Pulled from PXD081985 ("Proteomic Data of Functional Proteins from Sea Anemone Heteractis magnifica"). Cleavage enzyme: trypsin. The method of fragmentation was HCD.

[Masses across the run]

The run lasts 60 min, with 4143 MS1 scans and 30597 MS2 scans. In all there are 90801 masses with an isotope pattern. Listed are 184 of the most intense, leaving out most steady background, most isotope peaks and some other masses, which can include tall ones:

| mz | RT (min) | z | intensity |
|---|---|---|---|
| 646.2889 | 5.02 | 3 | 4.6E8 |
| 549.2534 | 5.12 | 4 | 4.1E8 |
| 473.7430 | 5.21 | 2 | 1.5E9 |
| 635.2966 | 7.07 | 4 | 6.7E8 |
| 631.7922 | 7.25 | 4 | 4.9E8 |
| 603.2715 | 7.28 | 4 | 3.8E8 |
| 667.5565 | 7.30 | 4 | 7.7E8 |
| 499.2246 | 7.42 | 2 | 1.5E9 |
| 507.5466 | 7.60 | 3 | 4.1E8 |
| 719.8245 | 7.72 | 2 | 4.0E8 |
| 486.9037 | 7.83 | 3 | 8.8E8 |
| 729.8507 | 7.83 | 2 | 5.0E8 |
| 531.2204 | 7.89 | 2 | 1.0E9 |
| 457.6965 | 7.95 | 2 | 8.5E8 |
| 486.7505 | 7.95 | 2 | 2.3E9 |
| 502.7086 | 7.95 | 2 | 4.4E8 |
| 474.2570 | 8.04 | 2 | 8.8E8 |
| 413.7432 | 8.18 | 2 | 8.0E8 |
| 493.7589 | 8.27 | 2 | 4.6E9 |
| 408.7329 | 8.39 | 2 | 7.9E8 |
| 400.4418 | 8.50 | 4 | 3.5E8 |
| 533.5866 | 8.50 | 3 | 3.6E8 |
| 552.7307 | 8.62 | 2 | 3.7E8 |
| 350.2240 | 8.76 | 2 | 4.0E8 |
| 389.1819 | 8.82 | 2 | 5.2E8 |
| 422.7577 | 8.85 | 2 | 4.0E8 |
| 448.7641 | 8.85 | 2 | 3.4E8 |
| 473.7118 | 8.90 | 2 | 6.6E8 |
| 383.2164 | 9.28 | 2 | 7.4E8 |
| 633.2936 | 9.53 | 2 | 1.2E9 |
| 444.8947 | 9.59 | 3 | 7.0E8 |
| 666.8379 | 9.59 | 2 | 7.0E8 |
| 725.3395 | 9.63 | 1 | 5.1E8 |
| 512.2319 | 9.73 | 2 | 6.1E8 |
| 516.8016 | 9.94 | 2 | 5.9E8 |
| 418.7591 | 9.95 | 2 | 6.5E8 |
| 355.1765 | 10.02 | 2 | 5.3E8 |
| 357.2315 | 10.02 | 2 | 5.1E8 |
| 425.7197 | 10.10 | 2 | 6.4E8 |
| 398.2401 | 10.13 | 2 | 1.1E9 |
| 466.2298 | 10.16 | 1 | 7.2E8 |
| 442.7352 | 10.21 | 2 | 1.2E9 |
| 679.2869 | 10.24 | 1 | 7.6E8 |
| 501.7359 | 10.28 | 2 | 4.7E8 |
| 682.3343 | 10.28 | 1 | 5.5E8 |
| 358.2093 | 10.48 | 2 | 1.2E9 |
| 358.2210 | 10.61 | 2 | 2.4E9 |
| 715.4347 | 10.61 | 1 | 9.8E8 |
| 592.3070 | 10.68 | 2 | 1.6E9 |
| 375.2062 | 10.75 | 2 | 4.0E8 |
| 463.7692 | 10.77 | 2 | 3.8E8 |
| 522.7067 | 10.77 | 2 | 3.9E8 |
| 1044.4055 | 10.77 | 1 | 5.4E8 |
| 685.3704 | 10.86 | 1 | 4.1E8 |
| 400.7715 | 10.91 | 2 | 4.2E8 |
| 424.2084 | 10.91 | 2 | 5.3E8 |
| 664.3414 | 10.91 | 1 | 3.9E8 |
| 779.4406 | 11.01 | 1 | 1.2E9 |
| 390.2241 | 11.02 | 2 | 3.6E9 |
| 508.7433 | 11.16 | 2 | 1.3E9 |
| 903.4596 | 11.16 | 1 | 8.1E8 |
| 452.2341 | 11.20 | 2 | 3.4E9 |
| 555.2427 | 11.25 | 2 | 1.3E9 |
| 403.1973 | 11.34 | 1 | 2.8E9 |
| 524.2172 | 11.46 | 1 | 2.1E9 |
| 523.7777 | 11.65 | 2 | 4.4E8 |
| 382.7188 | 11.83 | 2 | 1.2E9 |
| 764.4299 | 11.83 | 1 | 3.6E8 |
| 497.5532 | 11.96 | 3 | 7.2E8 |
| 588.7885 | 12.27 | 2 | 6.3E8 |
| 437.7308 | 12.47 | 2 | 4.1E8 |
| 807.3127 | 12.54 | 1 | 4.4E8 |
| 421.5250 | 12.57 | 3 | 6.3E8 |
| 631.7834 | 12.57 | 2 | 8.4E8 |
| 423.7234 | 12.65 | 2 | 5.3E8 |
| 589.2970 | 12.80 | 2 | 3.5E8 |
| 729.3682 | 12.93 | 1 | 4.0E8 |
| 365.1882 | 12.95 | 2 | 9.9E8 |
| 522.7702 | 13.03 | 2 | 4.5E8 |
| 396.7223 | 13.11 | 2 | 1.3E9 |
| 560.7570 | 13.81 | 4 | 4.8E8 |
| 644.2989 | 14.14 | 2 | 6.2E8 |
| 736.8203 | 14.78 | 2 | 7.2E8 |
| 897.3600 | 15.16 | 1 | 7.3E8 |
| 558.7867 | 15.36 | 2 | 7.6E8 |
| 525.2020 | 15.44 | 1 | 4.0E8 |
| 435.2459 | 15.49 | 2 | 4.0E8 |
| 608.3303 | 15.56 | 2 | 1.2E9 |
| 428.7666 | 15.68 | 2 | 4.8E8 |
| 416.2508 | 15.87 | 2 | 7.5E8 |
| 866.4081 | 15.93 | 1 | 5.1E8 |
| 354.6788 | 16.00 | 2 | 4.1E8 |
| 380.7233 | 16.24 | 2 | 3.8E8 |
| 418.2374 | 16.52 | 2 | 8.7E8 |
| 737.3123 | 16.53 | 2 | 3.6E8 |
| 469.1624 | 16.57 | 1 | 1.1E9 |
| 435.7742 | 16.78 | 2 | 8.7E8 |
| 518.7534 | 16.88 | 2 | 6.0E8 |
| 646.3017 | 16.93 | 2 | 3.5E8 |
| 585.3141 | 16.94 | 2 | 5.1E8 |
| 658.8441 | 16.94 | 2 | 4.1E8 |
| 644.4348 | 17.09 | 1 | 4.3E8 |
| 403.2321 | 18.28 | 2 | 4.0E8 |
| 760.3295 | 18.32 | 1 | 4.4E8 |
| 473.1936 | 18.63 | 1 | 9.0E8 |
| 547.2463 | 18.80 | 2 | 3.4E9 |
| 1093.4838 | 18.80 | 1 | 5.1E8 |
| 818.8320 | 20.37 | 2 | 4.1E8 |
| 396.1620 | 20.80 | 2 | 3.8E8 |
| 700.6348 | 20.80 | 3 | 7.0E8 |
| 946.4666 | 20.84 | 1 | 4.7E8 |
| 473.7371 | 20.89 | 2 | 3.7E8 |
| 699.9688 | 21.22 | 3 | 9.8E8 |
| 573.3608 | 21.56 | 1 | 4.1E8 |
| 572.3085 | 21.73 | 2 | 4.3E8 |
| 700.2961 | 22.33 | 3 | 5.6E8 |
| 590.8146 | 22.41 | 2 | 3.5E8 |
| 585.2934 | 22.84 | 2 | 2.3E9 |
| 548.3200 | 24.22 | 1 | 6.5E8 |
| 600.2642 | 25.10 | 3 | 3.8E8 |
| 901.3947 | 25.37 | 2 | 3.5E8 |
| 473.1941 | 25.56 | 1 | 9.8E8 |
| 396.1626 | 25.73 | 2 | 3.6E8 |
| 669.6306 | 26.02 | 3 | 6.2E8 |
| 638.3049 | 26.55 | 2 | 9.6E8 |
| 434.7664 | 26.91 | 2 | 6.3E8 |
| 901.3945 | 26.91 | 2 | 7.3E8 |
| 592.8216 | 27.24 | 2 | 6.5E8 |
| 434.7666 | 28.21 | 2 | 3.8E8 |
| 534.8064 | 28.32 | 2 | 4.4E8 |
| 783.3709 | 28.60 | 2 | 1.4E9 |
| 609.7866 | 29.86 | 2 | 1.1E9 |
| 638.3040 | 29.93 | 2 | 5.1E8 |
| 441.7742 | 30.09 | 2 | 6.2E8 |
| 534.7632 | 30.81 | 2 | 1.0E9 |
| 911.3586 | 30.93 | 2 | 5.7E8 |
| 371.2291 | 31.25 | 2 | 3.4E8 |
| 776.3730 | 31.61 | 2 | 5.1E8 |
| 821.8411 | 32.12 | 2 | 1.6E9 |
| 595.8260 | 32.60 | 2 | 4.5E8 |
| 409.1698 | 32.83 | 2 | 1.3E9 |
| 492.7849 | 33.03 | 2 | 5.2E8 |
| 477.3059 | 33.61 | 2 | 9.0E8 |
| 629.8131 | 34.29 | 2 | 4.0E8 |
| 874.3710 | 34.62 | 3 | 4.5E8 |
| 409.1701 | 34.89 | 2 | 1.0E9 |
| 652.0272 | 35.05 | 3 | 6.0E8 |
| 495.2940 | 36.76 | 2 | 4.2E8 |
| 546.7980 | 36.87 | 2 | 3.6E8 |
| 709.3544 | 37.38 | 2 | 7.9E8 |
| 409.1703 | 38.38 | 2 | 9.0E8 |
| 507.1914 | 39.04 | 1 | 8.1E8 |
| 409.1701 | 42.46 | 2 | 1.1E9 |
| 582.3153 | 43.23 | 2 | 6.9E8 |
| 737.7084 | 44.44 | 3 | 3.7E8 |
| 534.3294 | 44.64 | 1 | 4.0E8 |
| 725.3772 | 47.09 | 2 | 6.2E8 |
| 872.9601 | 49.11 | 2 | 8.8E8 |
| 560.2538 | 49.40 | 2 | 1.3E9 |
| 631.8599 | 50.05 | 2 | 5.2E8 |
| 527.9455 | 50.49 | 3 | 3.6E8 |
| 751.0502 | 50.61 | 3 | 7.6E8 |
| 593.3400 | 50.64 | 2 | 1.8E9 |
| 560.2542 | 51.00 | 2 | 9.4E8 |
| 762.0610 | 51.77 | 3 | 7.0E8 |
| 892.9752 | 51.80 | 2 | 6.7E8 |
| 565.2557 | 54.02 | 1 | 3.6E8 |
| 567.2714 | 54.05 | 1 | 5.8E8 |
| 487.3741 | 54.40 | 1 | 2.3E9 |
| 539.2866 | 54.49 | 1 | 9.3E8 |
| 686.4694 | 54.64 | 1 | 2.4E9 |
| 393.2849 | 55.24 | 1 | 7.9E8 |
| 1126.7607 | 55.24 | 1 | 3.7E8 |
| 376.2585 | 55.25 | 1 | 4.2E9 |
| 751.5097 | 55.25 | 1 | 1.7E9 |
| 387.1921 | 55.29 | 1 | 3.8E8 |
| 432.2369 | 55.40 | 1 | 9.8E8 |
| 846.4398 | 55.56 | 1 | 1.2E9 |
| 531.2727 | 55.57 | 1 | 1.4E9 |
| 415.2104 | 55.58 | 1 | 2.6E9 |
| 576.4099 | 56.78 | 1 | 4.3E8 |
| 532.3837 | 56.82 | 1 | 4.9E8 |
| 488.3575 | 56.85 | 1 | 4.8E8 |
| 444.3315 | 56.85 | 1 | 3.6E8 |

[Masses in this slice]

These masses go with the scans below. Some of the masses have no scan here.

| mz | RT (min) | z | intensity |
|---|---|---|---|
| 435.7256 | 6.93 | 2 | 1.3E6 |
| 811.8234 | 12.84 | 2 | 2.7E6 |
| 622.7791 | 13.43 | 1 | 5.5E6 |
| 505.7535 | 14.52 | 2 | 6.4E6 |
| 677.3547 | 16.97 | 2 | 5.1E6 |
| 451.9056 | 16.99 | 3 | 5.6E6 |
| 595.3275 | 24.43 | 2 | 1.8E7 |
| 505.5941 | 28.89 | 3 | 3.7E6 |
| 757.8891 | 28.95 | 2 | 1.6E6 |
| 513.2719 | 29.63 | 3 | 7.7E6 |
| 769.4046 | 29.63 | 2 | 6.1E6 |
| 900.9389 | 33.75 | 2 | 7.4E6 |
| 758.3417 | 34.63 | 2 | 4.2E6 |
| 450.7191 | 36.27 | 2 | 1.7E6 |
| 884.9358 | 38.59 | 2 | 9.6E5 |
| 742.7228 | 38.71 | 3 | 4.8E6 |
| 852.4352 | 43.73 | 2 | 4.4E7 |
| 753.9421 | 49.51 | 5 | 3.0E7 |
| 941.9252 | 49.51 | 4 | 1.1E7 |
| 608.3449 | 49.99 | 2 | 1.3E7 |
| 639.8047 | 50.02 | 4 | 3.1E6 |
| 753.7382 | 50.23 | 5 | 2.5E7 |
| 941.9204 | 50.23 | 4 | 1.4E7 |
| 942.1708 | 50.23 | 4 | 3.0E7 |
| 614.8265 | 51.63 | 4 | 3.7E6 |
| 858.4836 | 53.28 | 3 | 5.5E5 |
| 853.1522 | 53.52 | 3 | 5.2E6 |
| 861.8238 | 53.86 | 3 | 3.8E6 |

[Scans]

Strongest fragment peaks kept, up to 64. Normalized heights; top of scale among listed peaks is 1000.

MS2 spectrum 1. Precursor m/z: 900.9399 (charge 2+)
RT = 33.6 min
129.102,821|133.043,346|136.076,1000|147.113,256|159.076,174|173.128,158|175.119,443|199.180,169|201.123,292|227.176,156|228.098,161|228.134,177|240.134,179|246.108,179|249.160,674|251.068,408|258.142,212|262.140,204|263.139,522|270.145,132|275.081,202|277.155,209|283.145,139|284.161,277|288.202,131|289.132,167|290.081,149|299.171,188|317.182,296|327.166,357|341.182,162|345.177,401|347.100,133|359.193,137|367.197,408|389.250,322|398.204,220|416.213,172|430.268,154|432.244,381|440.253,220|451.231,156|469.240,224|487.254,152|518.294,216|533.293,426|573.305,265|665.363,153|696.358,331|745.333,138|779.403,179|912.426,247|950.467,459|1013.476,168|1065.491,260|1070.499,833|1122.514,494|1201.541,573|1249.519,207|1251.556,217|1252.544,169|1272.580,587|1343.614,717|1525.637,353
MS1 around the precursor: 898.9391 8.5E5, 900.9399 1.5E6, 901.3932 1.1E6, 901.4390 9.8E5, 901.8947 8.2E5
Rank 1: ISTGVAAMGTSEYTGLDK (confidence 0.99)
What each peak is: y1-H2O+ 129.102 | imm(Y) 136.076 | y1+ 147.113 | a2+ 173.128 | b2+ 201.123 | int STG-H2O 228.098 | int GVA 228.134 | int TGV-H2O 240.134 | int STG 246.108 | int TGV 258.142 | y2+ 262.140 | b3-H2O+ 284.161 | int GVAA 299.171 | b4-H2O+ 341.182 | int STGV 345.177 | b4+ 359.193 | y4+ 432.244 | b5-H2O+ 440.253 | y5+ 533.293 | y6+ 696.358 | y8+ 912.426 | y9+ 1013.476 | y10+ 1070.499 | y11+ 1201.541 | y12+ 1272.580 | y13+ 1343.614

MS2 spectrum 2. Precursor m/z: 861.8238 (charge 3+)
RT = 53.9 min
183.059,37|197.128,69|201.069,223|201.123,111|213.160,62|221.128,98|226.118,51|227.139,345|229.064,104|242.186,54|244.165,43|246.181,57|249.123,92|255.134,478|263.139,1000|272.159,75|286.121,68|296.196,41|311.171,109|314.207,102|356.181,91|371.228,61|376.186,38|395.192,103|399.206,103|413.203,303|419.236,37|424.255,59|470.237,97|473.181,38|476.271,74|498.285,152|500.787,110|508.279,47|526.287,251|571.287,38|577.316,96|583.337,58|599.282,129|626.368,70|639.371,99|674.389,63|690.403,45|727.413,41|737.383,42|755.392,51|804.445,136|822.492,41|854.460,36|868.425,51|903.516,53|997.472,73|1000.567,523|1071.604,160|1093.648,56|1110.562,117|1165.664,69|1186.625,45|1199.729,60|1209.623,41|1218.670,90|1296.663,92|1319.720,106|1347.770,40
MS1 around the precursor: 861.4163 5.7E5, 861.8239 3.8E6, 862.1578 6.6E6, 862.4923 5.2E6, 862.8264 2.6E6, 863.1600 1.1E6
Rank 1: [+26.0157]-VETGILKPGMLVTFAPVNLTTEVK (confidence 0.90)
What each peak is: int PV 197.128 | int VT 201.123 | int LV 213.160 | int TF-CO 221.128 | a2+ 227.139 | int LK 242.186 | y2+ 246.181 | int TF 249.123 | b2+ 255.134 | int TGI 272.159 | int PGM 286.121 | int LVT-H2O 296.196 | int PVN 311.171 | int LVT 314.207 | b3+ 356.181 | b4-H2O+ 395.192 | int PGML 399.206 | b4+ 413.203 | int PVNL 424.255 | y4+ 476.271 | y9++ 500.787 | b5-H2O+ 508.279 | b5+ 526.287 | y5+ 577.316 | b11++ 583.337 | b6+ 639.371 | b13-H2O++ 674.389 | y6+ 690.403 | y7+ 804.445 | y8+ 903.516 | y9+ 1000.567 | y10+ 1071.604 | b11+ 1165.664 | y11+ 1218.670 | y12+ 1319.720 | b13-H2O+ 1347.770

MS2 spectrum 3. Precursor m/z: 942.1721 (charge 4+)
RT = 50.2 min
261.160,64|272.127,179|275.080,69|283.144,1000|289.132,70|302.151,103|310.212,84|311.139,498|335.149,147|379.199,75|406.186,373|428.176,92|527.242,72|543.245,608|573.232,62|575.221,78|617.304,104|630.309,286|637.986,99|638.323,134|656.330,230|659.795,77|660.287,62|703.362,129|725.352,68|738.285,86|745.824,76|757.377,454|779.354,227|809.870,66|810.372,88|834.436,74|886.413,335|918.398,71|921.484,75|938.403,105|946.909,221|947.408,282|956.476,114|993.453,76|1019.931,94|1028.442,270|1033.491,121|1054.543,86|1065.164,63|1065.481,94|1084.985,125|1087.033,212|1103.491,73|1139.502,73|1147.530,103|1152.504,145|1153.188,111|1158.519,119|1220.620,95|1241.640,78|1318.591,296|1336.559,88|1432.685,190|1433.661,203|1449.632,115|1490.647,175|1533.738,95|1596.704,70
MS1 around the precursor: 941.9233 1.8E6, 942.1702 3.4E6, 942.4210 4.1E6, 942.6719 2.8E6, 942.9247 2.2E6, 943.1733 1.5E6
Rank 1: FYFDSETGKC[+57.0215]TLFLYGGC[+57.0215]KGN[+0.9840]GNNFETLHAC[+57.0215]R via the M+1 peak (confidence 0.90)
What each peak is: int LF 261.160 | y4++ 272.127 | int GGC[+57.0215] 275.080 | a2+ 283.144 | int KC[+57.0215] 289.132 | b2+ 311.139 | y2+ 335.149 | y3+ 406.186 | y4+ 543.245 | b4+ 573.232 | y5+ 656.330 | y11++ 659.795 | y13++ 745.824 | y6+ 757.377 | y14++ 809.870 | y21+++ 810.372 | y7+ 886.413 | y16++ 918.398 | y17-NH3++ 938.403 | y17++ 946.909 | y17++ M+1 947.408 | y18-NH3++ 1019.931 | y18++ 1028.442 | y8+ 1033.491 | y19++ 1084.985 | y9+ 1147.530 | y20++ 1158.519 | y11+ 1318.591 | b11+ 1336.559 | b12+ 1449.632 | y13+ 1490.647 | b13+ 1596.704

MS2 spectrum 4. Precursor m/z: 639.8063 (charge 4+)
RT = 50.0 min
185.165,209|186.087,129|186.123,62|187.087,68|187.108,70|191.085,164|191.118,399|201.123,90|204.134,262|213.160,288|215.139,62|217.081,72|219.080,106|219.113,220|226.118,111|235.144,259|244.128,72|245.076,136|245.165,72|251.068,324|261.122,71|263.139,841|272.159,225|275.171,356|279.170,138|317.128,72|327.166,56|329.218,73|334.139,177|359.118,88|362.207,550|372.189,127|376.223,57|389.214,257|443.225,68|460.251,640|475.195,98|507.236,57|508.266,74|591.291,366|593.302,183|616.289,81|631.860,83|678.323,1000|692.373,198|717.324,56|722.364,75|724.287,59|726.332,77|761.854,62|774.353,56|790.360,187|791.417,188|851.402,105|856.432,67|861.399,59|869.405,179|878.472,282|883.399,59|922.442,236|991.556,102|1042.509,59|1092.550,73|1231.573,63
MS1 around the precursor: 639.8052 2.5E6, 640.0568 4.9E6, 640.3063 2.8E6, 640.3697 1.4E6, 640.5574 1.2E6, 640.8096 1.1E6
Rank 1: FADENFKLQ[+0.9840]HYGAGWLSMANAGK (confidence 0.50) or FADEN[+0.9840]FKLQHYGAGWLSMANAGK (confidence 0.45)
Localization is not certain.
What each peak is, taking the likeliest candidate: int AN 186.087 | y2-H2O+ 186.123 | y2-NH3+ 187.108 | int SM-CO 191.085 | a2+ 191.118 | int LS 201.123 | y2+ 204.134 | int DE-CO 217.081 | int SM 219.080 | b2+ 219.113 | int DE 245.076 | y3+ 275.171 | int MAN 317.128 | b3+ 334.139 | int DEN 359.118 | y4-NH3+ 372.189 | y4+ 389.214 | y5-NH3+ 443.225 | y5+ 460.251 | y6+ 591.291 | b10++ 616.289 | y7+ 678.323 | b12-H2O++ 717.324 | b6+ 724.287 | b12++ 726.332 | b13++ 761.854 | b14++ 790.360 | b15++ 883.399 | b10+ 1231.573

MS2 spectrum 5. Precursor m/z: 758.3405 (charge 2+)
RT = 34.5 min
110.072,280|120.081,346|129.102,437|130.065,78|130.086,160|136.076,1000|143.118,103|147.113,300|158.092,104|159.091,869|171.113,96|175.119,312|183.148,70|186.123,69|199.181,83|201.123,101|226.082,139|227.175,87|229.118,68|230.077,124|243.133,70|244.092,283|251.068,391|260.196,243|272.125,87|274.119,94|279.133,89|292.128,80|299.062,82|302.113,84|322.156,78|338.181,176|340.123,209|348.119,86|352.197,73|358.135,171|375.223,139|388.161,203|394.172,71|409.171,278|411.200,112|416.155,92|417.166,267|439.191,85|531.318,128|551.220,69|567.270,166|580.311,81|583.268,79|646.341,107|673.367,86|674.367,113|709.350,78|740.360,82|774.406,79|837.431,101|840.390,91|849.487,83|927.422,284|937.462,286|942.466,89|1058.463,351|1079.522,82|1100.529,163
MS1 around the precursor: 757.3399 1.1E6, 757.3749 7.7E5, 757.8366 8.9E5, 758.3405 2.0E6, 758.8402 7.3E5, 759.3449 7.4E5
Rank 1: GGDWYYQDGVDIK (confidence 0.99)
What each peak is: y1-H2O+ 129.102 | y1-NH3+ 130.086 | imm(Y) 136.076 | y1+ 147.113 | imm(W) 159.091 | b3+ 230.077 | y2+ 260.196 | int DGV 272.125 | y3+ 375.223 | a4+ 388.161 | b4+ 416.155 | y5+ 531.318 | y6+ 646.341 | y7+ 774.406 | y8+ 937.462 | y9+ 1100.529

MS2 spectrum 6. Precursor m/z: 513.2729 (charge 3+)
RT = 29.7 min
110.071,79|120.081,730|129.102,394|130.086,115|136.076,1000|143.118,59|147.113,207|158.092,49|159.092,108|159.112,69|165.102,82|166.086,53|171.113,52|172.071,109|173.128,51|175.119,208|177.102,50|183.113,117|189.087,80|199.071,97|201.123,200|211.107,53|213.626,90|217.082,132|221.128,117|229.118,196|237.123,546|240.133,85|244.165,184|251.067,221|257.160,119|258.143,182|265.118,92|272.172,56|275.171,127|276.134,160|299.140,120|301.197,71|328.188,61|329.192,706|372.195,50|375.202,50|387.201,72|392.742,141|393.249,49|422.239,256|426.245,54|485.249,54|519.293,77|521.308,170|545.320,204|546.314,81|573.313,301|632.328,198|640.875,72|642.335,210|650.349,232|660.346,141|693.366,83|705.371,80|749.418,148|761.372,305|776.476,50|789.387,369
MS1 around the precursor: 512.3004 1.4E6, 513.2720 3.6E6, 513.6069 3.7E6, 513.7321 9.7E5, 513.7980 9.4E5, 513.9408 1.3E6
Rank 1: RTAPFSEVEVFQK (confidence 0.99)
What each peak is: imm(F) 120.081 | y1-H2O+ 129.102 | y1-NH3+ 130.086 | y1+ 147.113 | b3++ 165.102 | int SE-CO 189.087 | int SE-H2O 199.071 | int EV-CO 201.123 | int EV-H2O 211.107 | b4++ 213.626 | int SE 217.082 | int EV 229.118 | y2-H2O+ 257.160 | y2-NH3+ 258.143 | y2+ 275.171 | int FQ 276.134 | a3+ 301.197 | int VEV 328.188 | b3+ 329.192 | int VFQ 375.202 | y3+ 422.239 | b4+ 426.245 | y4+ 521.308 | a5+ 545.320 | b5+ 573.313 | b6-H2O+ 642.335 | y5+ 650.349 | b6+ 660.346 | y6+ 749.418 | b7+ 789.387

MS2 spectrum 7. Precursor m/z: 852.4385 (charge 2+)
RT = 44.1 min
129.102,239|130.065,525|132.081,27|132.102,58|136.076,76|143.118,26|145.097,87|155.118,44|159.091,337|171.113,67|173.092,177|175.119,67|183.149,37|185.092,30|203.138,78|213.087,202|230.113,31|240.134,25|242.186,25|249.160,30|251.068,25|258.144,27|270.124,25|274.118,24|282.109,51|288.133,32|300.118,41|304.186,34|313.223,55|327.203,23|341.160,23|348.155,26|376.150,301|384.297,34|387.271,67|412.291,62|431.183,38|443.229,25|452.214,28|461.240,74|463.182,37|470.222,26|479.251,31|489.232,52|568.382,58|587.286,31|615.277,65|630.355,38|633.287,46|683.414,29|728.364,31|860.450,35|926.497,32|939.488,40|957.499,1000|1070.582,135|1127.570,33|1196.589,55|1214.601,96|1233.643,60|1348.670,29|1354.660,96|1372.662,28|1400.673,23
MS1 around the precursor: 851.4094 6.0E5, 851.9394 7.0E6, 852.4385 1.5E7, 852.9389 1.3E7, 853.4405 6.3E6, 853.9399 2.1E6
Rank 1: KIAVGVDNESGGSWTAL (confidence 0.99)
What each peak is: y1+ 132.102 | imm(W) 159.091 | y2+ 203.138 | b2+ 242.186 | y3+ 304.186 | b3+ 313.223 | a4+ 384.297 | b4+ 412.291 | b6+ 568.382 | b7+ 683.414 | b9+ 926.497 | b12+ 1127.570 | b13-H2O+ 1196.589 | b13+ 1214.601 | b14+ 1400.673
Probably co-isolated: LGSPDYIPTEQDVLR (2+), giving b2+ 171.113 | y1+ 175.119 | b3+ 258.144 | y3+ 387.271 | b5+ 470.222 | y5+ 630.355 | b6+ 633.287 | y7+ 860.450 | y8+ 957.499 | y9+ 1070.582 | y10+ 1233.643 | y11+ 1348.670

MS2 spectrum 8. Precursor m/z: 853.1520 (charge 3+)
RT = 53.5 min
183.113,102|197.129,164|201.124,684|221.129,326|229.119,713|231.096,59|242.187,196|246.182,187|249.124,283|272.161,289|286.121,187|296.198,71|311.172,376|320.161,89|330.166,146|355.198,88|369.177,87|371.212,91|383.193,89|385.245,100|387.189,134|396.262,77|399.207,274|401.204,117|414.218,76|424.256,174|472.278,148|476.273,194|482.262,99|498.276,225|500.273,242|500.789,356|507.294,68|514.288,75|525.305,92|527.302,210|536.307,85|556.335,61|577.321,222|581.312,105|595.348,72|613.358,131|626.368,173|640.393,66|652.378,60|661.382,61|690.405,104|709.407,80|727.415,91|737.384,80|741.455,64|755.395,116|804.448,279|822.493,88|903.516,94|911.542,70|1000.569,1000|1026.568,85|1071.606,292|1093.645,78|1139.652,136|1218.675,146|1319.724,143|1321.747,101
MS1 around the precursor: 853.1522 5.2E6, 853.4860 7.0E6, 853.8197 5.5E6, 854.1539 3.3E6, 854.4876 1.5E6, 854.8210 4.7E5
Against scan 2, the neutral mass is about 26.02 Da lighter. The peaks in common include that scan's y6+, y7+, y8+, y9+, y9++, y10+, y11+ and y12+. Shifted by that mass: that scan's b2+ to 229.119, b3+ to 330.166, b4+ to 387.189, b5+ to 500.273, b6+ to 613.358.
Rank 1: VETGILKPGMLVTFAPVNLTTEVK (confidence 0.99)
What each peak is: int PV 197.129 | a2+ 201.124 | int TF-CO 221.129 | b2+ 229.119 | int ET 231.096 | int LK 242.187 | y2+ 246.182 | int TF 249.124 | int TGI 272.161 | int PGM 286.121 | int PVN 311.172 | int TFA 320.161 | b3+ 330.166 | b4-H2O+ 369.177 | int TGIL 385.245 | b4+ 387.189 | int LKPG 396.262 | int PGML 399.207 | int ETGI 401.204 | int KPGM 414.218 | int PVNL 424.256 | a5+ 472.278 | y4+ 476.273 | b5-H2O+ 482.262 | int PGMLV 498.276 | b5+ 500.273 | y9++ 500.789 | int PVNLT 525.305 | y10-H2O++ 527.302 | y10++ 536.307 | y5+ 577.321 | b6-H2O+ 595.348 | b6+ 613.358 | b13-H2O++ 661.382 | y6+ 690.405 | b7+ 741.455 | y7+ 804.448 | y8+ 903.516 | y9+ 1000.569 | b10+ 1026.568 | y10+ 1071.606 | b11+ 1139.652 | y11+ 1218.675 | y12+ 1319.724 | b13-H2O+ 1321.747

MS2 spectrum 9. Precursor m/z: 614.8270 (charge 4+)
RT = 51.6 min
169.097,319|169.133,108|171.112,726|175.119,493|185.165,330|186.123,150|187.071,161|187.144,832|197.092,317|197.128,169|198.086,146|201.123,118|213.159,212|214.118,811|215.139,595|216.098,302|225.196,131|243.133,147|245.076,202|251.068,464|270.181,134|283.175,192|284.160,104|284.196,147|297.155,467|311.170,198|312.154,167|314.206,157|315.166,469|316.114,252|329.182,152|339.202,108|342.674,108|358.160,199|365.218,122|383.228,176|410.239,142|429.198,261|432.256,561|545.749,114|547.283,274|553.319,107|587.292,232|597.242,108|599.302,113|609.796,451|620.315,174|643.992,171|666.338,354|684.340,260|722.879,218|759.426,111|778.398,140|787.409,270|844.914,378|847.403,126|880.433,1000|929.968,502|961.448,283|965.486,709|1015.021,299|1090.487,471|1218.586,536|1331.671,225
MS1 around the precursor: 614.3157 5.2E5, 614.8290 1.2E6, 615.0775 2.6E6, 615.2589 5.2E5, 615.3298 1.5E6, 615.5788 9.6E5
Rank 1: no peptide assigned

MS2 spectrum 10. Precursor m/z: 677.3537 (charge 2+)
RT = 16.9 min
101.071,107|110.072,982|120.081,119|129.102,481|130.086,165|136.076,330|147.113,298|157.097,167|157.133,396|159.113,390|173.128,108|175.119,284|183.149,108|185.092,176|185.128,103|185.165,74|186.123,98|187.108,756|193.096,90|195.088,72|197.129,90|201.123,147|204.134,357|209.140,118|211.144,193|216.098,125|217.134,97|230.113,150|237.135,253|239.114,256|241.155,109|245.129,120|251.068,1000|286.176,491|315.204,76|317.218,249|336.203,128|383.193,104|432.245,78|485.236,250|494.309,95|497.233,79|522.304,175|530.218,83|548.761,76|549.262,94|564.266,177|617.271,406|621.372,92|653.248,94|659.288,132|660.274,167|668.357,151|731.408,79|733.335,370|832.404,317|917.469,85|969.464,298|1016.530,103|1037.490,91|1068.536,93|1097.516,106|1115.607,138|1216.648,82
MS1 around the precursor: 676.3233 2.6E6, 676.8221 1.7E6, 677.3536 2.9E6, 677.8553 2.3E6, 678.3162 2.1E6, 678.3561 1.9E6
Rank 1: SVVVHVGEDDLGK (confidence 0.99)
What each peak is: imm(H) 110.072 | y1-H2O+ 129.102 | y1-NH3+ 130.086 | y1+ 147.113 | int VG 157.097 | a2+ 159.113 | y2-H2O+ 186.123 | b2+ 187.108 | y2+ 204.134 | int VH-CO 209.140 | int VH 237.135 | b3+ 286.176 | y3+ 317.218 | int VVH 336.203 | y4+ 432.245 | y9++ 485.236 | a5+ 494.309 | b5+ 522.304 | b6+ 621.372 | y6-NH3+ 659.288 | y7+ 733.335 | y8+ 832.404 | y9+ 969.464 | b10+ 1037.490 | y10+ 1068.536

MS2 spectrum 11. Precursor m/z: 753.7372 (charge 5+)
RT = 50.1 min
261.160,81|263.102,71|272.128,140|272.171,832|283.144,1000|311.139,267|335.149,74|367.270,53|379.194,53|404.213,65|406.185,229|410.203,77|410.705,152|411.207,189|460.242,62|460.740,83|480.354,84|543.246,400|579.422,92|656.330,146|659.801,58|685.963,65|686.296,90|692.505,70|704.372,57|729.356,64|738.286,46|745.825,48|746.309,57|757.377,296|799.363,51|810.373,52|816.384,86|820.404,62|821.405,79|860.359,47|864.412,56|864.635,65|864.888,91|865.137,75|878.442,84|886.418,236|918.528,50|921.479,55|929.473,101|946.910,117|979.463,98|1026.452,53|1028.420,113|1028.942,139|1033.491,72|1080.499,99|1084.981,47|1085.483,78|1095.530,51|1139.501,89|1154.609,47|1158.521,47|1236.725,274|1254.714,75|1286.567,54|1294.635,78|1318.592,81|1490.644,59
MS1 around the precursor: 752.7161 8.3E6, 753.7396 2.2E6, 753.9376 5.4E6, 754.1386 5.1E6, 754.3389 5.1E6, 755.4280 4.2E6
Rank 1: FYFDSETGKC[+57.0215]TLFLYGGC[+57.0215]KGN[+0.9840]GNNFETLHAC[+57.0215]R (confidence 0.90)
What each peak is: int LF 261.160 | int FD 263.102 | y4++ 272.128 | a2+ 283.144 | b2+ 311.139 | y2+ 335.149 | y6++ 379.194 | y3+ 406.185 | y4+ 543.246 | y5+ 656.330 | y11++ 659.801 | y18+++ 685.963 | y18+++ M+1 686.296 | y13++ 745.825 | y6+ 757.377 | y21+++ 810.373 | y7+ 886.418 | y17++ 946.910 | y8+ 1033.491 | y19++ 1084.981 | y19++ M+1 1085.483 | y20++ 1158.521 | y11+ 1318.592 | y13+ 1490.644

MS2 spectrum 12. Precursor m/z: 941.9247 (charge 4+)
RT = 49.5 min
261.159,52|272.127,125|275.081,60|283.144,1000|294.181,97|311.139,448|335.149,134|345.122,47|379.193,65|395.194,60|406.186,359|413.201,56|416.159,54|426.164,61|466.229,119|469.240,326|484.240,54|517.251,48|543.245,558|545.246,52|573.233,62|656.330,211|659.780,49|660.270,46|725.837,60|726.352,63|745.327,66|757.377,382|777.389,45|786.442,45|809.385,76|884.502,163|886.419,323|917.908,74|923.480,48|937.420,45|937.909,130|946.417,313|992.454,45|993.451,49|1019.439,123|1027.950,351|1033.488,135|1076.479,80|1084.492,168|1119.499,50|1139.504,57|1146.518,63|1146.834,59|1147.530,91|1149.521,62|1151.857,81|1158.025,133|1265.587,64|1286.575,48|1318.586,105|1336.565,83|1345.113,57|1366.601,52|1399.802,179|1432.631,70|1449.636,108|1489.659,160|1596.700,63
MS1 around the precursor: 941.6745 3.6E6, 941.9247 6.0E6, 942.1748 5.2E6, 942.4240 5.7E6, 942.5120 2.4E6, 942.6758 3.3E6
Rank 1: FYFDSETGKC[+57.0215]TLFLYGGC[+57.0215]KGNGNNFETLHAC[+57.0215]R via the M+1 peak (confidence 0.99)
What each peak is: int LF 261.159 | y4++ 272.127 | int GGC[+57.0215] 275.081 | a2+ 283.144 | b2+ 311.139 | y2+ 335.149 | y6++ 379.193 | y3+ 406.186 | int YFD 426.164 | y8++ 517.251 | y4+ 543.245 | b4+ 573.233 | y5+ 656.330 | b11-H2O++ 659.780 | b5+ 660.270 | y13++ 745.327 | y6+ 757.377 | y14++ 809.385 | y7+ 886.419 | y16++ 917.908 | prec-NH3++++ 937.420 | y17-NH3++ 937.909 | y17++ 946.417 | y26+++ 992.454 | y18-NH3++ 1019.439 | y18++ 1027.950 | y8+ 1033.488 | y19++ 1084.492 | y9+ 1147.530 | y20-NH3++ 1149.521 | y30+++ 1151.857 | y20++ 1158.025 | y11+ 1318.586 | y23++ 1345.113 | y12+ 1432.631 | b12+ 1449.636 | y13+ 1489.659 | b13+ 1596.700

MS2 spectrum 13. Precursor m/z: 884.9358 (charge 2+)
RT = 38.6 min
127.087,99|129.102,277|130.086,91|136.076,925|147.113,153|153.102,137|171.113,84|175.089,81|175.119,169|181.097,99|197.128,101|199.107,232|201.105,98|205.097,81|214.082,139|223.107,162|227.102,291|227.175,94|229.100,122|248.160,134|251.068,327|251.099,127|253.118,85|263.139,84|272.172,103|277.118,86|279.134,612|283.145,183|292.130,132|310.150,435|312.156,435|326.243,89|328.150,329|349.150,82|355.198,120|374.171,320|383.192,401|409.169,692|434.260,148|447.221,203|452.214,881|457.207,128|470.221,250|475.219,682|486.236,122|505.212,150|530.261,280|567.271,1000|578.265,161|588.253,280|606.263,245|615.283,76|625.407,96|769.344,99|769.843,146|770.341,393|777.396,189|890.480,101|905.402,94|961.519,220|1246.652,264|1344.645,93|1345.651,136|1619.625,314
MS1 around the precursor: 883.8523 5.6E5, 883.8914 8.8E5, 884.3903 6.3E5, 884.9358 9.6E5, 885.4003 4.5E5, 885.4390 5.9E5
Rank 1: GSSYQGDIAIDDISVTK (confidence 0.90)
What each peak is: y1-H2O+ 129.102 | y1-NH3+ 130.086 | imm(Y) 136.076 | y1+ 147.113 | b3-H2O+ 214.082 | y2+ 248.160 | y4+ 434.260 | y7+ 777.396 | y8+ 890.480 | y9+ 961.519 | y12+ 1246.652

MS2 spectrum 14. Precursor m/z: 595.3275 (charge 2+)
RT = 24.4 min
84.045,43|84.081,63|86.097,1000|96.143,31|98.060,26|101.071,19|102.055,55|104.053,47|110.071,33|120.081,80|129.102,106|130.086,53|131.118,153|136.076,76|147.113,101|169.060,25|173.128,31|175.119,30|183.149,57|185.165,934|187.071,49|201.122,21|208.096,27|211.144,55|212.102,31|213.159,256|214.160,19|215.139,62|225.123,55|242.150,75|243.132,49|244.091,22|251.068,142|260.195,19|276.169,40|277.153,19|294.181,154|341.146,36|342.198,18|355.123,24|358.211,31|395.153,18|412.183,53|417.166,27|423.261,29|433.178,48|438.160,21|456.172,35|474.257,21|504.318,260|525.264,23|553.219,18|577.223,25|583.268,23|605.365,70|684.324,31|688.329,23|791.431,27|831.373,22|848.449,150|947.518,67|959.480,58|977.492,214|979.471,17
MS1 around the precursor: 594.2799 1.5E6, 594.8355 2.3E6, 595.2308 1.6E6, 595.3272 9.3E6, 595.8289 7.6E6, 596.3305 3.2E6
Rank 1: VIEGGETPIFK (confidence 0.95)
What each peak is: imm(E-H2O) 84.045 | imm(K-NH3) 84.081 | imm(L/I) 86.097 | imm(E) 102.055 | imm(F) 120.081 | y1-H2O+ 129.102 | y1-NH3+ 130.086 | y1+ 147.113 | int EG-H2O 169.060 | int PI-CO 183.149 | a2+ 185.165 | int EG 187.071 | int PI 211.144 | b2+ 213.159 | int IE-CO 215.139 | int IE-H2O 225.123 | int IE 243.132 | int EGG 244.091 | y2-H2O+ 276.169 | y2-NH3+ 277.153 | y2+ 294.181 | b3+ 342.198 | int PIF 358.211 | y4+ 504.318 | y5+ 605.365 | y7+ 791.431 | y8+ 848.449 | y9-H2O+ 959.480 | y9+ 977.492

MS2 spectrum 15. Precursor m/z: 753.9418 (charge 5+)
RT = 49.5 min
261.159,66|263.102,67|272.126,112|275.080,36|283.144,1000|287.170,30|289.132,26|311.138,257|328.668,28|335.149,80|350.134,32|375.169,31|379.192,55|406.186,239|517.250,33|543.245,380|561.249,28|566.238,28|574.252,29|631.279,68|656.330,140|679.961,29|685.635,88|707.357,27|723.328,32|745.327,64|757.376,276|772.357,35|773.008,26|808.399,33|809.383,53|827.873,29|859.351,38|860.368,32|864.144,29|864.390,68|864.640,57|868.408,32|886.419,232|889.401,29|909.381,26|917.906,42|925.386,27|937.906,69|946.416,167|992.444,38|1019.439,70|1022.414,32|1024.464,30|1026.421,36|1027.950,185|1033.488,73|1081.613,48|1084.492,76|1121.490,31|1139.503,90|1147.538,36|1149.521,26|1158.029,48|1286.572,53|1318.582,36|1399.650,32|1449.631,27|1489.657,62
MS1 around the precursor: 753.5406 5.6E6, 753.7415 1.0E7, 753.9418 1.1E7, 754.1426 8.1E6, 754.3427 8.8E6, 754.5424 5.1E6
Rank 1: FYFDSETGKC[+57.0215]TLFLYGGC[+57.0215]KGNGNNFETLHAC[+57.0215]R via the M+2 peak (confidence 0.99)
What each peak is: int LF 261.159 | int FD 263.102 | y4++ 272.126 | int GGC[+57.0215] 275.080 | a2+ 283.144 | int TGK 287.170 | int KC[+57.0215] 289.132 | b2+ 311.138 | y5++ 328.668 | y2+ 335.149 | int FDS 350.134 | int C[+57.0215]TL 375.169 | y6++ 379.192 | y3+ 406.186 | y8++ 517.250 | y4+ 543.245 | y5+ 656.330 | y18+++ 685.635 | y19+++ 723.328 | y13++ 745.327 | y6+ 757.376 | y20+++ 772.357 | y14++ 809.383 | y7-H2O+ 868.408 | y7+ 886.419 | y15++ 889.401 | y16++ 917.906 | y17-NH3++ 937.906 | y17++ 946.416 | y18-NH3++ 1019.439 | y18++ 1027.950 | y8+ 1033.488 | y19++ 1084.492 | y9+ 1147.538 | y20-NH3++ 1149.521 | y20++ 1158.029 | y11+ 1318.582 | b12+ 1449.631 | y13+ 1489.657

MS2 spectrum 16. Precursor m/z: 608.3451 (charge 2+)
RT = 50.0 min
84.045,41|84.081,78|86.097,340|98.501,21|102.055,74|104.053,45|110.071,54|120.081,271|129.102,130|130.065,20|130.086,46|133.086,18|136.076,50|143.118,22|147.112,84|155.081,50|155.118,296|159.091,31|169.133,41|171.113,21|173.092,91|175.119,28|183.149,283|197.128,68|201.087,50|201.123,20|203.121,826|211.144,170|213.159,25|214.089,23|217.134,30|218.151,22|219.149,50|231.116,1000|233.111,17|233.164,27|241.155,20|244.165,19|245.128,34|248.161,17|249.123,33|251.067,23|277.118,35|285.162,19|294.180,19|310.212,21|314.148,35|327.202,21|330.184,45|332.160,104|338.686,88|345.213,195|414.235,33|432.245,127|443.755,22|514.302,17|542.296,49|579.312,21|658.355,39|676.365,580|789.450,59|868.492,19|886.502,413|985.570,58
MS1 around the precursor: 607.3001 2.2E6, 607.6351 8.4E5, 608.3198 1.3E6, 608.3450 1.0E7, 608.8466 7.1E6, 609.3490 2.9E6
Rank 1: VMVPLPFSPTK (confidence 0.99)
What each peak is: imm(K-NH3) 84.081 | imm(L/I) 86.097 | imm(M) 104.053 | imm(F) 120.081 | y1-H2O+ 129.102 | y1-NH3+ 130.086 | y1+ 147.112 | int VP-CO 169.133 | int PL-CO 183.149 | int VP 197.128 | a2+ 203.121 | int PL 211.144 | int PF-CO 217.134 | b2+ 231.116 | int PF 245.128 | y2+ 248.161 | int VPL 310.212 | int PFS-H2O 314.148 | y3-H2O+ 327.202 | b3+ 330.184 | int PFS 332.160 | y6++ 338.686 | y3+ 345.213 | y4-H2O+ 414.235 | y4+ 432.245 | y8++ 443.755 | int PLPFS 542.296 | y5+ 579.312 | y6-H2O+ 658.355 | y6+ 676.365 | y7+ 789.450 | y8-H2O+ 868.492 | y8+ 886.502 | y9+ 985.570

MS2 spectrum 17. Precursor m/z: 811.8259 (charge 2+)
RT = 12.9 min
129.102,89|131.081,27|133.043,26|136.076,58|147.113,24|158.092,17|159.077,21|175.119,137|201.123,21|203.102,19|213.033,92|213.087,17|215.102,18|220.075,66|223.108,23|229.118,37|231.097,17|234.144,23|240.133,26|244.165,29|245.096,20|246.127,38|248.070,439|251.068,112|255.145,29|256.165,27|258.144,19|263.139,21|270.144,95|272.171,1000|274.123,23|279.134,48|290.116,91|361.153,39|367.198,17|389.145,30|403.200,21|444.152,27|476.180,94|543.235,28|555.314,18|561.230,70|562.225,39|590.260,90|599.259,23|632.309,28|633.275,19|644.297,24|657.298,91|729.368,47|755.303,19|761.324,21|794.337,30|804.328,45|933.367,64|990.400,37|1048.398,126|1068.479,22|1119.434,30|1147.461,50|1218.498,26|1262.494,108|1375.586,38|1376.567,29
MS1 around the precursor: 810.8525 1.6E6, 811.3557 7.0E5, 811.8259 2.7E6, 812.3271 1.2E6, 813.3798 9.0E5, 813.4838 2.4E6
Rank 1: SC[+57.0215]IDVDEC[+57.0215]QEDPR (confidence 0.99)
What each peak is: imm(C(cam)) 133.043 | y1-NH3+ 158.092 | y1+ 175.119 | int ID-CO 201.123 | int DP 213.087 | int DV 215.102 | a2+ 220.075 | int ID 229.118 | int C[+57.0215]I-CO 246.127 | b2+ 248.070 | y2-NH3+ 255.145 | y2+ 272.171 | int C[+57.0215]I 274.123 | b3+ 361.153 | int C[+57.0215]ID 389.145 | b4+ 476.180 | y5+ 644.297 | y6+ 804.328 | y7+ 933.367 | y8+ 1048.398 | y9+ 1147.461 | y10+ 1262.494 | y11+ 1375.586

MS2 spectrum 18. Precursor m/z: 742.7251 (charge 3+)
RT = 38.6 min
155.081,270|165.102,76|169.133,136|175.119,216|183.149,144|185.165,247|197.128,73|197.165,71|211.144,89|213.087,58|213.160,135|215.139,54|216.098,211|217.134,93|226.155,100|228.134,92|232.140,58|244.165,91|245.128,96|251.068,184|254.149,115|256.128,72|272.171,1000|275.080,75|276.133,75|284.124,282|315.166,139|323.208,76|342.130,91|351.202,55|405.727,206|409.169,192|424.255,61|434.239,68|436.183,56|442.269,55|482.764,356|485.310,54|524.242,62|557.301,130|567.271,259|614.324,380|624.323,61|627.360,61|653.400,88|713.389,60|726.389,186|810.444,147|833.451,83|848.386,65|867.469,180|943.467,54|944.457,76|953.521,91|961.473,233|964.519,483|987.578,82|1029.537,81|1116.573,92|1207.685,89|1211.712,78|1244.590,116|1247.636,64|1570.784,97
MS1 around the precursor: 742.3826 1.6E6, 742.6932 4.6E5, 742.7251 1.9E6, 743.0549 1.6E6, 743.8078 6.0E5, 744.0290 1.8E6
Rank 1: IVSQVQPDEIYNLGAQSHVK via the M+1 peak (confidence 0.75) or none of these (confidence 0.25)
What each peak is: a2+ 185.165 | b2+ 213.160 | y7+ 726.389 | b8+ 867.469 | y9+ 953.521 | y10+ 1116.573 | y14+ 1570.784

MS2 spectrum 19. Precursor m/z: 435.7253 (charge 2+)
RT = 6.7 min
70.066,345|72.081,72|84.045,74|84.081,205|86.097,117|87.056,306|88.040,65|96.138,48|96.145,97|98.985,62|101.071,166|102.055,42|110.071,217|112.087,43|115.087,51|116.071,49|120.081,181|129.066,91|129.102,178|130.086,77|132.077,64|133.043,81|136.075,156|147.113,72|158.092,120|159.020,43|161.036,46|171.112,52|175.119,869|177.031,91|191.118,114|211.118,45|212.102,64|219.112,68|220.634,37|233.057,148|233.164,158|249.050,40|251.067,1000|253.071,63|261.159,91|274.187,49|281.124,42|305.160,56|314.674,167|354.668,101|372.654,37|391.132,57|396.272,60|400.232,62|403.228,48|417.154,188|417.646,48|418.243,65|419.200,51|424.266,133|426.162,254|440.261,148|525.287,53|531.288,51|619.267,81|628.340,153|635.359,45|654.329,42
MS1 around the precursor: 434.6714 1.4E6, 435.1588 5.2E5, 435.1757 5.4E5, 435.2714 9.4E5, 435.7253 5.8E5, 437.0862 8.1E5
Rank 1: GANPQEVR (confidence 0.99)
What each peak is: imm(P) 70.066 | imm(V) 72.081 | imm(E-H2O) 84.045 | imm(N) 87.056 | a2+ 101.071 | imm(E) 102.055 | imm(R-NH3) 112.087 | b2+ 129.066 | y1-NH3+ 158.092 | y1+ 175.119 | y2+ 274.187 | y5++ 314.674 | y3+ 403.228 | y4+ 531.288 | y5+ 628.340

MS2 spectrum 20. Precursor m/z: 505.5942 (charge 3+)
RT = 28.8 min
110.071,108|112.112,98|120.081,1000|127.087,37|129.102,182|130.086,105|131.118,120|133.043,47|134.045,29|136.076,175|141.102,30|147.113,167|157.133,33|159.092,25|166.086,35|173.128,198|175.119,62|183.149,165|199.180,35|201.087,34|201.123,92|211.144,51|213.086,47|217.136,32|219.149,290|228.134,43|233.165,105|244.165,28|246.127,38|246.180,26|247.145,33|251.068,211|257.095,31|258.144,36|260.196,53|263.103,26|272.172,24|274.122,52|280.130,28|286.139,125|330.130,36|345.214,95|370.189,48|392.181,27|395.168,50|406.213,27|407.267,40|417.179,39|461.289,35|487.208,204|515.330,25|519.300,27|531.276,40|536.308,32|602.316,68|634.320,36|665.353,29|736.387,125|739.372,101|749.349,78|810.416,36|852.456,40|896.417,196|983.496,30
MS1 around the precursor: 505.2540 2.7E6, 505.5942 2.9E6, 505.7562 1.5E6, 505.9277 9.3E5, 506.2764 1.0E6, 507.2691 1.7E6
Rank 1: FVDGLMIHAGEPTK (confidence 0.99)
What each peak is: imm(H) 110.071 | imm(F) 120.081 | y1-H2O+ 129.102 | y1-NH3+ 130.086 | y1+ 147.113 | a2+ 219.149 | b2+ 247.145 | int DGL 286.139 | y3+ 345.214 | y7++ 370.189 | int HAGE 395.168 | int DGLM 417.179 | y5+ 531.276 | y6+ 602.316 | y7+ 739.372 | y8+ 852.456 | y9+ 983.496

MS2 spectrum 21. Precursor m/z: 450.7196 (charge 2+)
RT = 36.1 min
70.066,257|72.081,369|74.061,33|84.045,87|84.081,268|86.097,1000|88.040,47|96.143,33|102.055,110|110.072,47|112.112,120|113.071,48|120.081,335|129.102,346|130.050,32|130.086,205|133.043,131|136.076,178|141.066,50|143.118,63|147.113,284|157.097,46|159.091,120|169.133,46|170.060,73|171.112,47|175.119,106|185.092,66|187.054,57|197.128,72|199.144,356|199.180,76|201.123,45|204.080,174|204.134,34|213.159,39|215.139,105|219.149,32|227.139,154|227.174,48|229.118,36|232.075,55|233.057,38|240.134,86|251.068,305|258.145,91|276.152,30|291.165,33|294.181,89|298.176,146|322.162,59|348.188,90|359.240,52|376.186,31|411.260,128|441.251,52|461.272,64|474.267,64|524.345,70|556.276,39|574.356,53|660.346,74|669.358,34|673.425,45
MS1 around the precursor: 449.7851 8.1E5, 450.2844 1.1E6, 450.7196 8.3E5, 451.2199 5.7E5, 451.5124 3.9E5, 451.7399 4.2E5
Rank 1: C[+57.0215]ALDFFK (confidence 0.98)
What each peak is: imm(K-NH3) 84.081 | imm(L/I) 86.097 | imm(D) 88.040 | imm(F) 120.081 | y1-H2O+ 129.102 | y1-NH3+ 130.086 | a1+ 133.043 | y1+ 147.113 | a2+ 204.080 | b2+ 232.075 | y2+ 294.181 | int LDF 376.186 | y3+ 441.251 | y4+ 556.276 | y5+ 669.358

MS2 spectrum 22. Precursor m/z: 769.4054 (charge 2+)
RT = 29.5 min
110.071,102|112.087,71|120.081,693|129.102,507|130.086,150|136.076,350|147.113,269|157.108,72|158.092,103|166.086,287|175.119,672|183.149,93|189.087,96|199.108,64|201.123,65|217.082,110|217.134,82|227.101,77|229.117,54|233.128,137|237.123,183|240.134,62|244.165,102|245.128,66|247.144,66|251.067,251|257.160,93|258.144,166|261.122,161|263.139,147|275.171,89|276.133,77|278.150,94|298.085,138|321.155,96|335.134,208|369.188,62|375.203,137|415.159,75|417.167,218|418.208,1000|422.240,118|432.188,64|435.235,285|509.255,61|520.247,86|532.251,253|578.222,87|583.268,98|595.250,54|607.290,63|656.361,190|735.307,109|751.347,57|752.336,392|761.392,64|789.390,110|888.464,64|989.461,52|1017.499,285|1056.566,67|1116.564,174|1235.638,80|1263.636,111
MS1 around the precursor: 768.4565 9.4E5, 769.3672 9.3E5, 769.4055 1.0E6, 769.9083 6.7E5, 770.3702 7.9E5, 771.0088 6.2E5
The same neutral mass as scan 6, at another charge and at about the same time. The peaks in common include that scan's b7+, y1+, y2+ and y3+.
Rank 1: RTAPFSEVEVFQK (confidence 0.99)
What each peak is: imm(R-NH3) 112.087 | imm(F) 120.081 | y1-H2O+ 129.102 | y1-NH3+ 130.086 | y1+ 147.113 | y2-H2O+ 257.160 | y2-NH3+ 258.144 | y2+ 275.171 | int VFQ 375.203 | y3+ 422.240 | b9++ 509.255 | a7+ 761.392 | b7+ 789.390 | b8+ 888.464 | b9+ 1017.499 | b10+ 1116.564 | a11+ 1235.638 | b11+ 1263.636

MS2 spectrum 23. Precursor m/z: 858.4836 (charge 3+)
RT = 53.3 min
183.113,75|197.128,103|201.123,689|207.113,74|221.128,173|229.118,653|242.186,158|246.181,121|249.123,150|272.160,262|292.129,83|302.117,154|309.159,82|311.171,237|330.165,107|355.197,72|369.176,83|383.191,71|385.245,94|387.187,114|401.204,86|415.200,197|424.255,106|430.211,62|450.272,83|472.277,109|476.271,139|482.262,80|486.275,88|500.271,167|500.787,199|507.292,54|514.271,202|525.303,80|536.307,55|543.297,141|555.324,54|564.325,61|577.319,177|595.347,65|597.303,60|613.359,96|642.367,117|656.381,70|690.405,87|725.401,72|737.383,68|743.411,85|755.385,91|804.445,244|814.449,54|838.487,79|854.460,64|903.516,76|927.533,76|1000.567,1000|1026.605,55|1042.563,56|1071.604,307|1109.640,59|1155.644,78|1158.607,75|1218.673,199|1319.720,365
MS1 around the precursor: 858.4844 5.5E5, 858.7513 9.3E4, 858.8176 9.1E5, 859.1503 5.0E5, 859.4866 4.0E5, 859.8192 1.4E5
Compared with scan 8, this peptide measures about 15.99 Da heavier. Shared peaks include scan 8's y7+, y8+, y9+, y9++, y10+, y10++, y11+ and y12+. Shifted by that mass: scan 8's b10+ to 1042.563, b11+ to 1155.644.
Rank 1: VETGILKPGM[+15.9949]LVTFAPVNLTTEVK (confidence 0.90) or VETGILKP[+15.9949]GMLVTFAPVNLTTEVK (confidence 0.10)
Localization is not certain.
What each peak is, taking the likeliest candidate: int PV 197.128 | a2+ 201.123 | int TF-CO 221.128 | b2+ 229.118 | int LK 242.186 | y2+ 246.181 | int TF 249.123 | int TGI 272.160 | int PGM[+15.9949] 302.117 | int PVN 311.171 | b3+ 330.165 | b4-H2O+ 369.176 | int TGIL 385.245 | b4+ 387.187 | int ETGI 401.204 | int PGM[+15.9949]L 415.200 | int PVNL 424.255 | int KPGM[+15.9949] 430.211 | a5+ 472.277 | y4+ 476.271 | b5-H2O+ 482.262 | b5+ 500.271 | y9++ 500.787 | int PGM[+15.9949]LV 514.271 | int PVNLT 525.303 | y10++ 536.307 | y5+ 577.319 | b6-H2O+ 595.347 | b6+ 613.359 | y6+ 690.405 | b14-NH3++ 743.411 | y7+ 804.445 | y8+ 903.516 | y9+ 1000.567 | b10+ 1042.563 | y10+ 1071.604 | b11+ 1155.644 | y11+ 1218.673 | y12+ 1319.720

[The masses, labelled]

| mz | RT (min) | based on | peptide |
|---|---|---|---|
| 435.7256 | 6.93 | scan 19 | GANPQEVR |
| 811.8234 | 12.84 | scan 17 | SC[+57.0215]IDVDEC[+57.0215]QEDPR |
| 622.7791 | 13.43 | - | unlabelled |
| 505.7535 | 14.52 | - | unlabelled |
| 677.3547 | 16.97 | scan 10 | SVVVHVGEDDLGK |
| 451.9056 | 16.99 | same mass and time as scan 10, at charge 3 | SVVVHVGEDDLGK |
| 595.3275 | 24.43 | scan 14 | VIEGGETPIFK |
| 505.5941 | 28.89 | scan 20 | FVDGLMIHAGEPTK |
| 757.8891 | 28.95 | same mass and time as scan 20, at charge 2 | FVDGLMIHAGEPTK |
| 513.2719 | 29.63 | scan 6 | RTAPFSEVEVFQK |
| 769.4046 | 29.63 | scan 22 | RTAPFSEVEVFQK |
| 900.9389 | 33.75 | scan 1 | ISTGVAAMGTSEYTGLDK |
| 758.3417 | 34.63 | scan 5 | GGDWYYQDGVDIK |
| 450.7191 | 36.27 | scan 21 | C[+57.0215]ALDFFK |
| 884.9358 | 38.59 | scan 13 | GSSYQGDIAIDDISVTK |
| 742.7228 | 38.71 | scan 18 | IVSQVQPDEIYNLGAQSHVK via the M+1 peak (uncertain) |
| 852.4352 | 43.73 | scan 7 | KIAVGVDNESGGSWTAL |
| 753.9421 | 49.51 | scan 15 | FYFDSETGKC[+57.0215]TLFLYGGC[+57.0215]KGNGNNFETLHAC[+57.0215]R via the M+2 peak |
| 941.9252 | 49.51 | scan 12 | FYFDSETGKC[+57.0215]TLFLYGGC[+57.0215]KGNGNNFETLHAC[+57.0215]R via the M+1 peak |
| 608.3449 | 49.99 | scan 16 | VMVPLPFSPTK |
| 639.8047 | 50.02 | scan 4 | FADENFKLQ[+0.9840]HYGAGWLSMANAGK (site uncertain) |
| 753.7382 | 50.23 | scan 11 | FYFDSETGKC[+57.0215]TLFLYGGC[+57.0215]KGN[+0.9840]GNNFETLHAC[+57.0215]R |
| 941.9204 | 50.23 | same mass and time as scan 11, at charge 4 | FYFDSETGKC[+57.0215]TLFLYGGC[+57.0215]KGN[+0.9840]GNNFETLHAC[+57.0215]R |
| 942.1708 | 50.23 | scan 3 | FYFDSETGKC[+57.0215]TLFLYGGC[+57.0215]KGN[+0.9840]GNNFETLHAC[+57.0215]R via the M+1 peak |
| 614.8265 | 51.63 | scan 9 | unlabelled |
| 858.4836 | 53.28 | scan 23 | VETGILKPGM[+15.9949]LVTFAPVNLTTEVK (site uncertain) |
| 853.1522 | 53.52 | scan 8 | VETGILKPGMLVTFAPVNLTTEVK |
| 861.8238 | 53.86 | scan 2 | [+26.0157]-VETGILKPGMLVTFAPVNLTTEVK |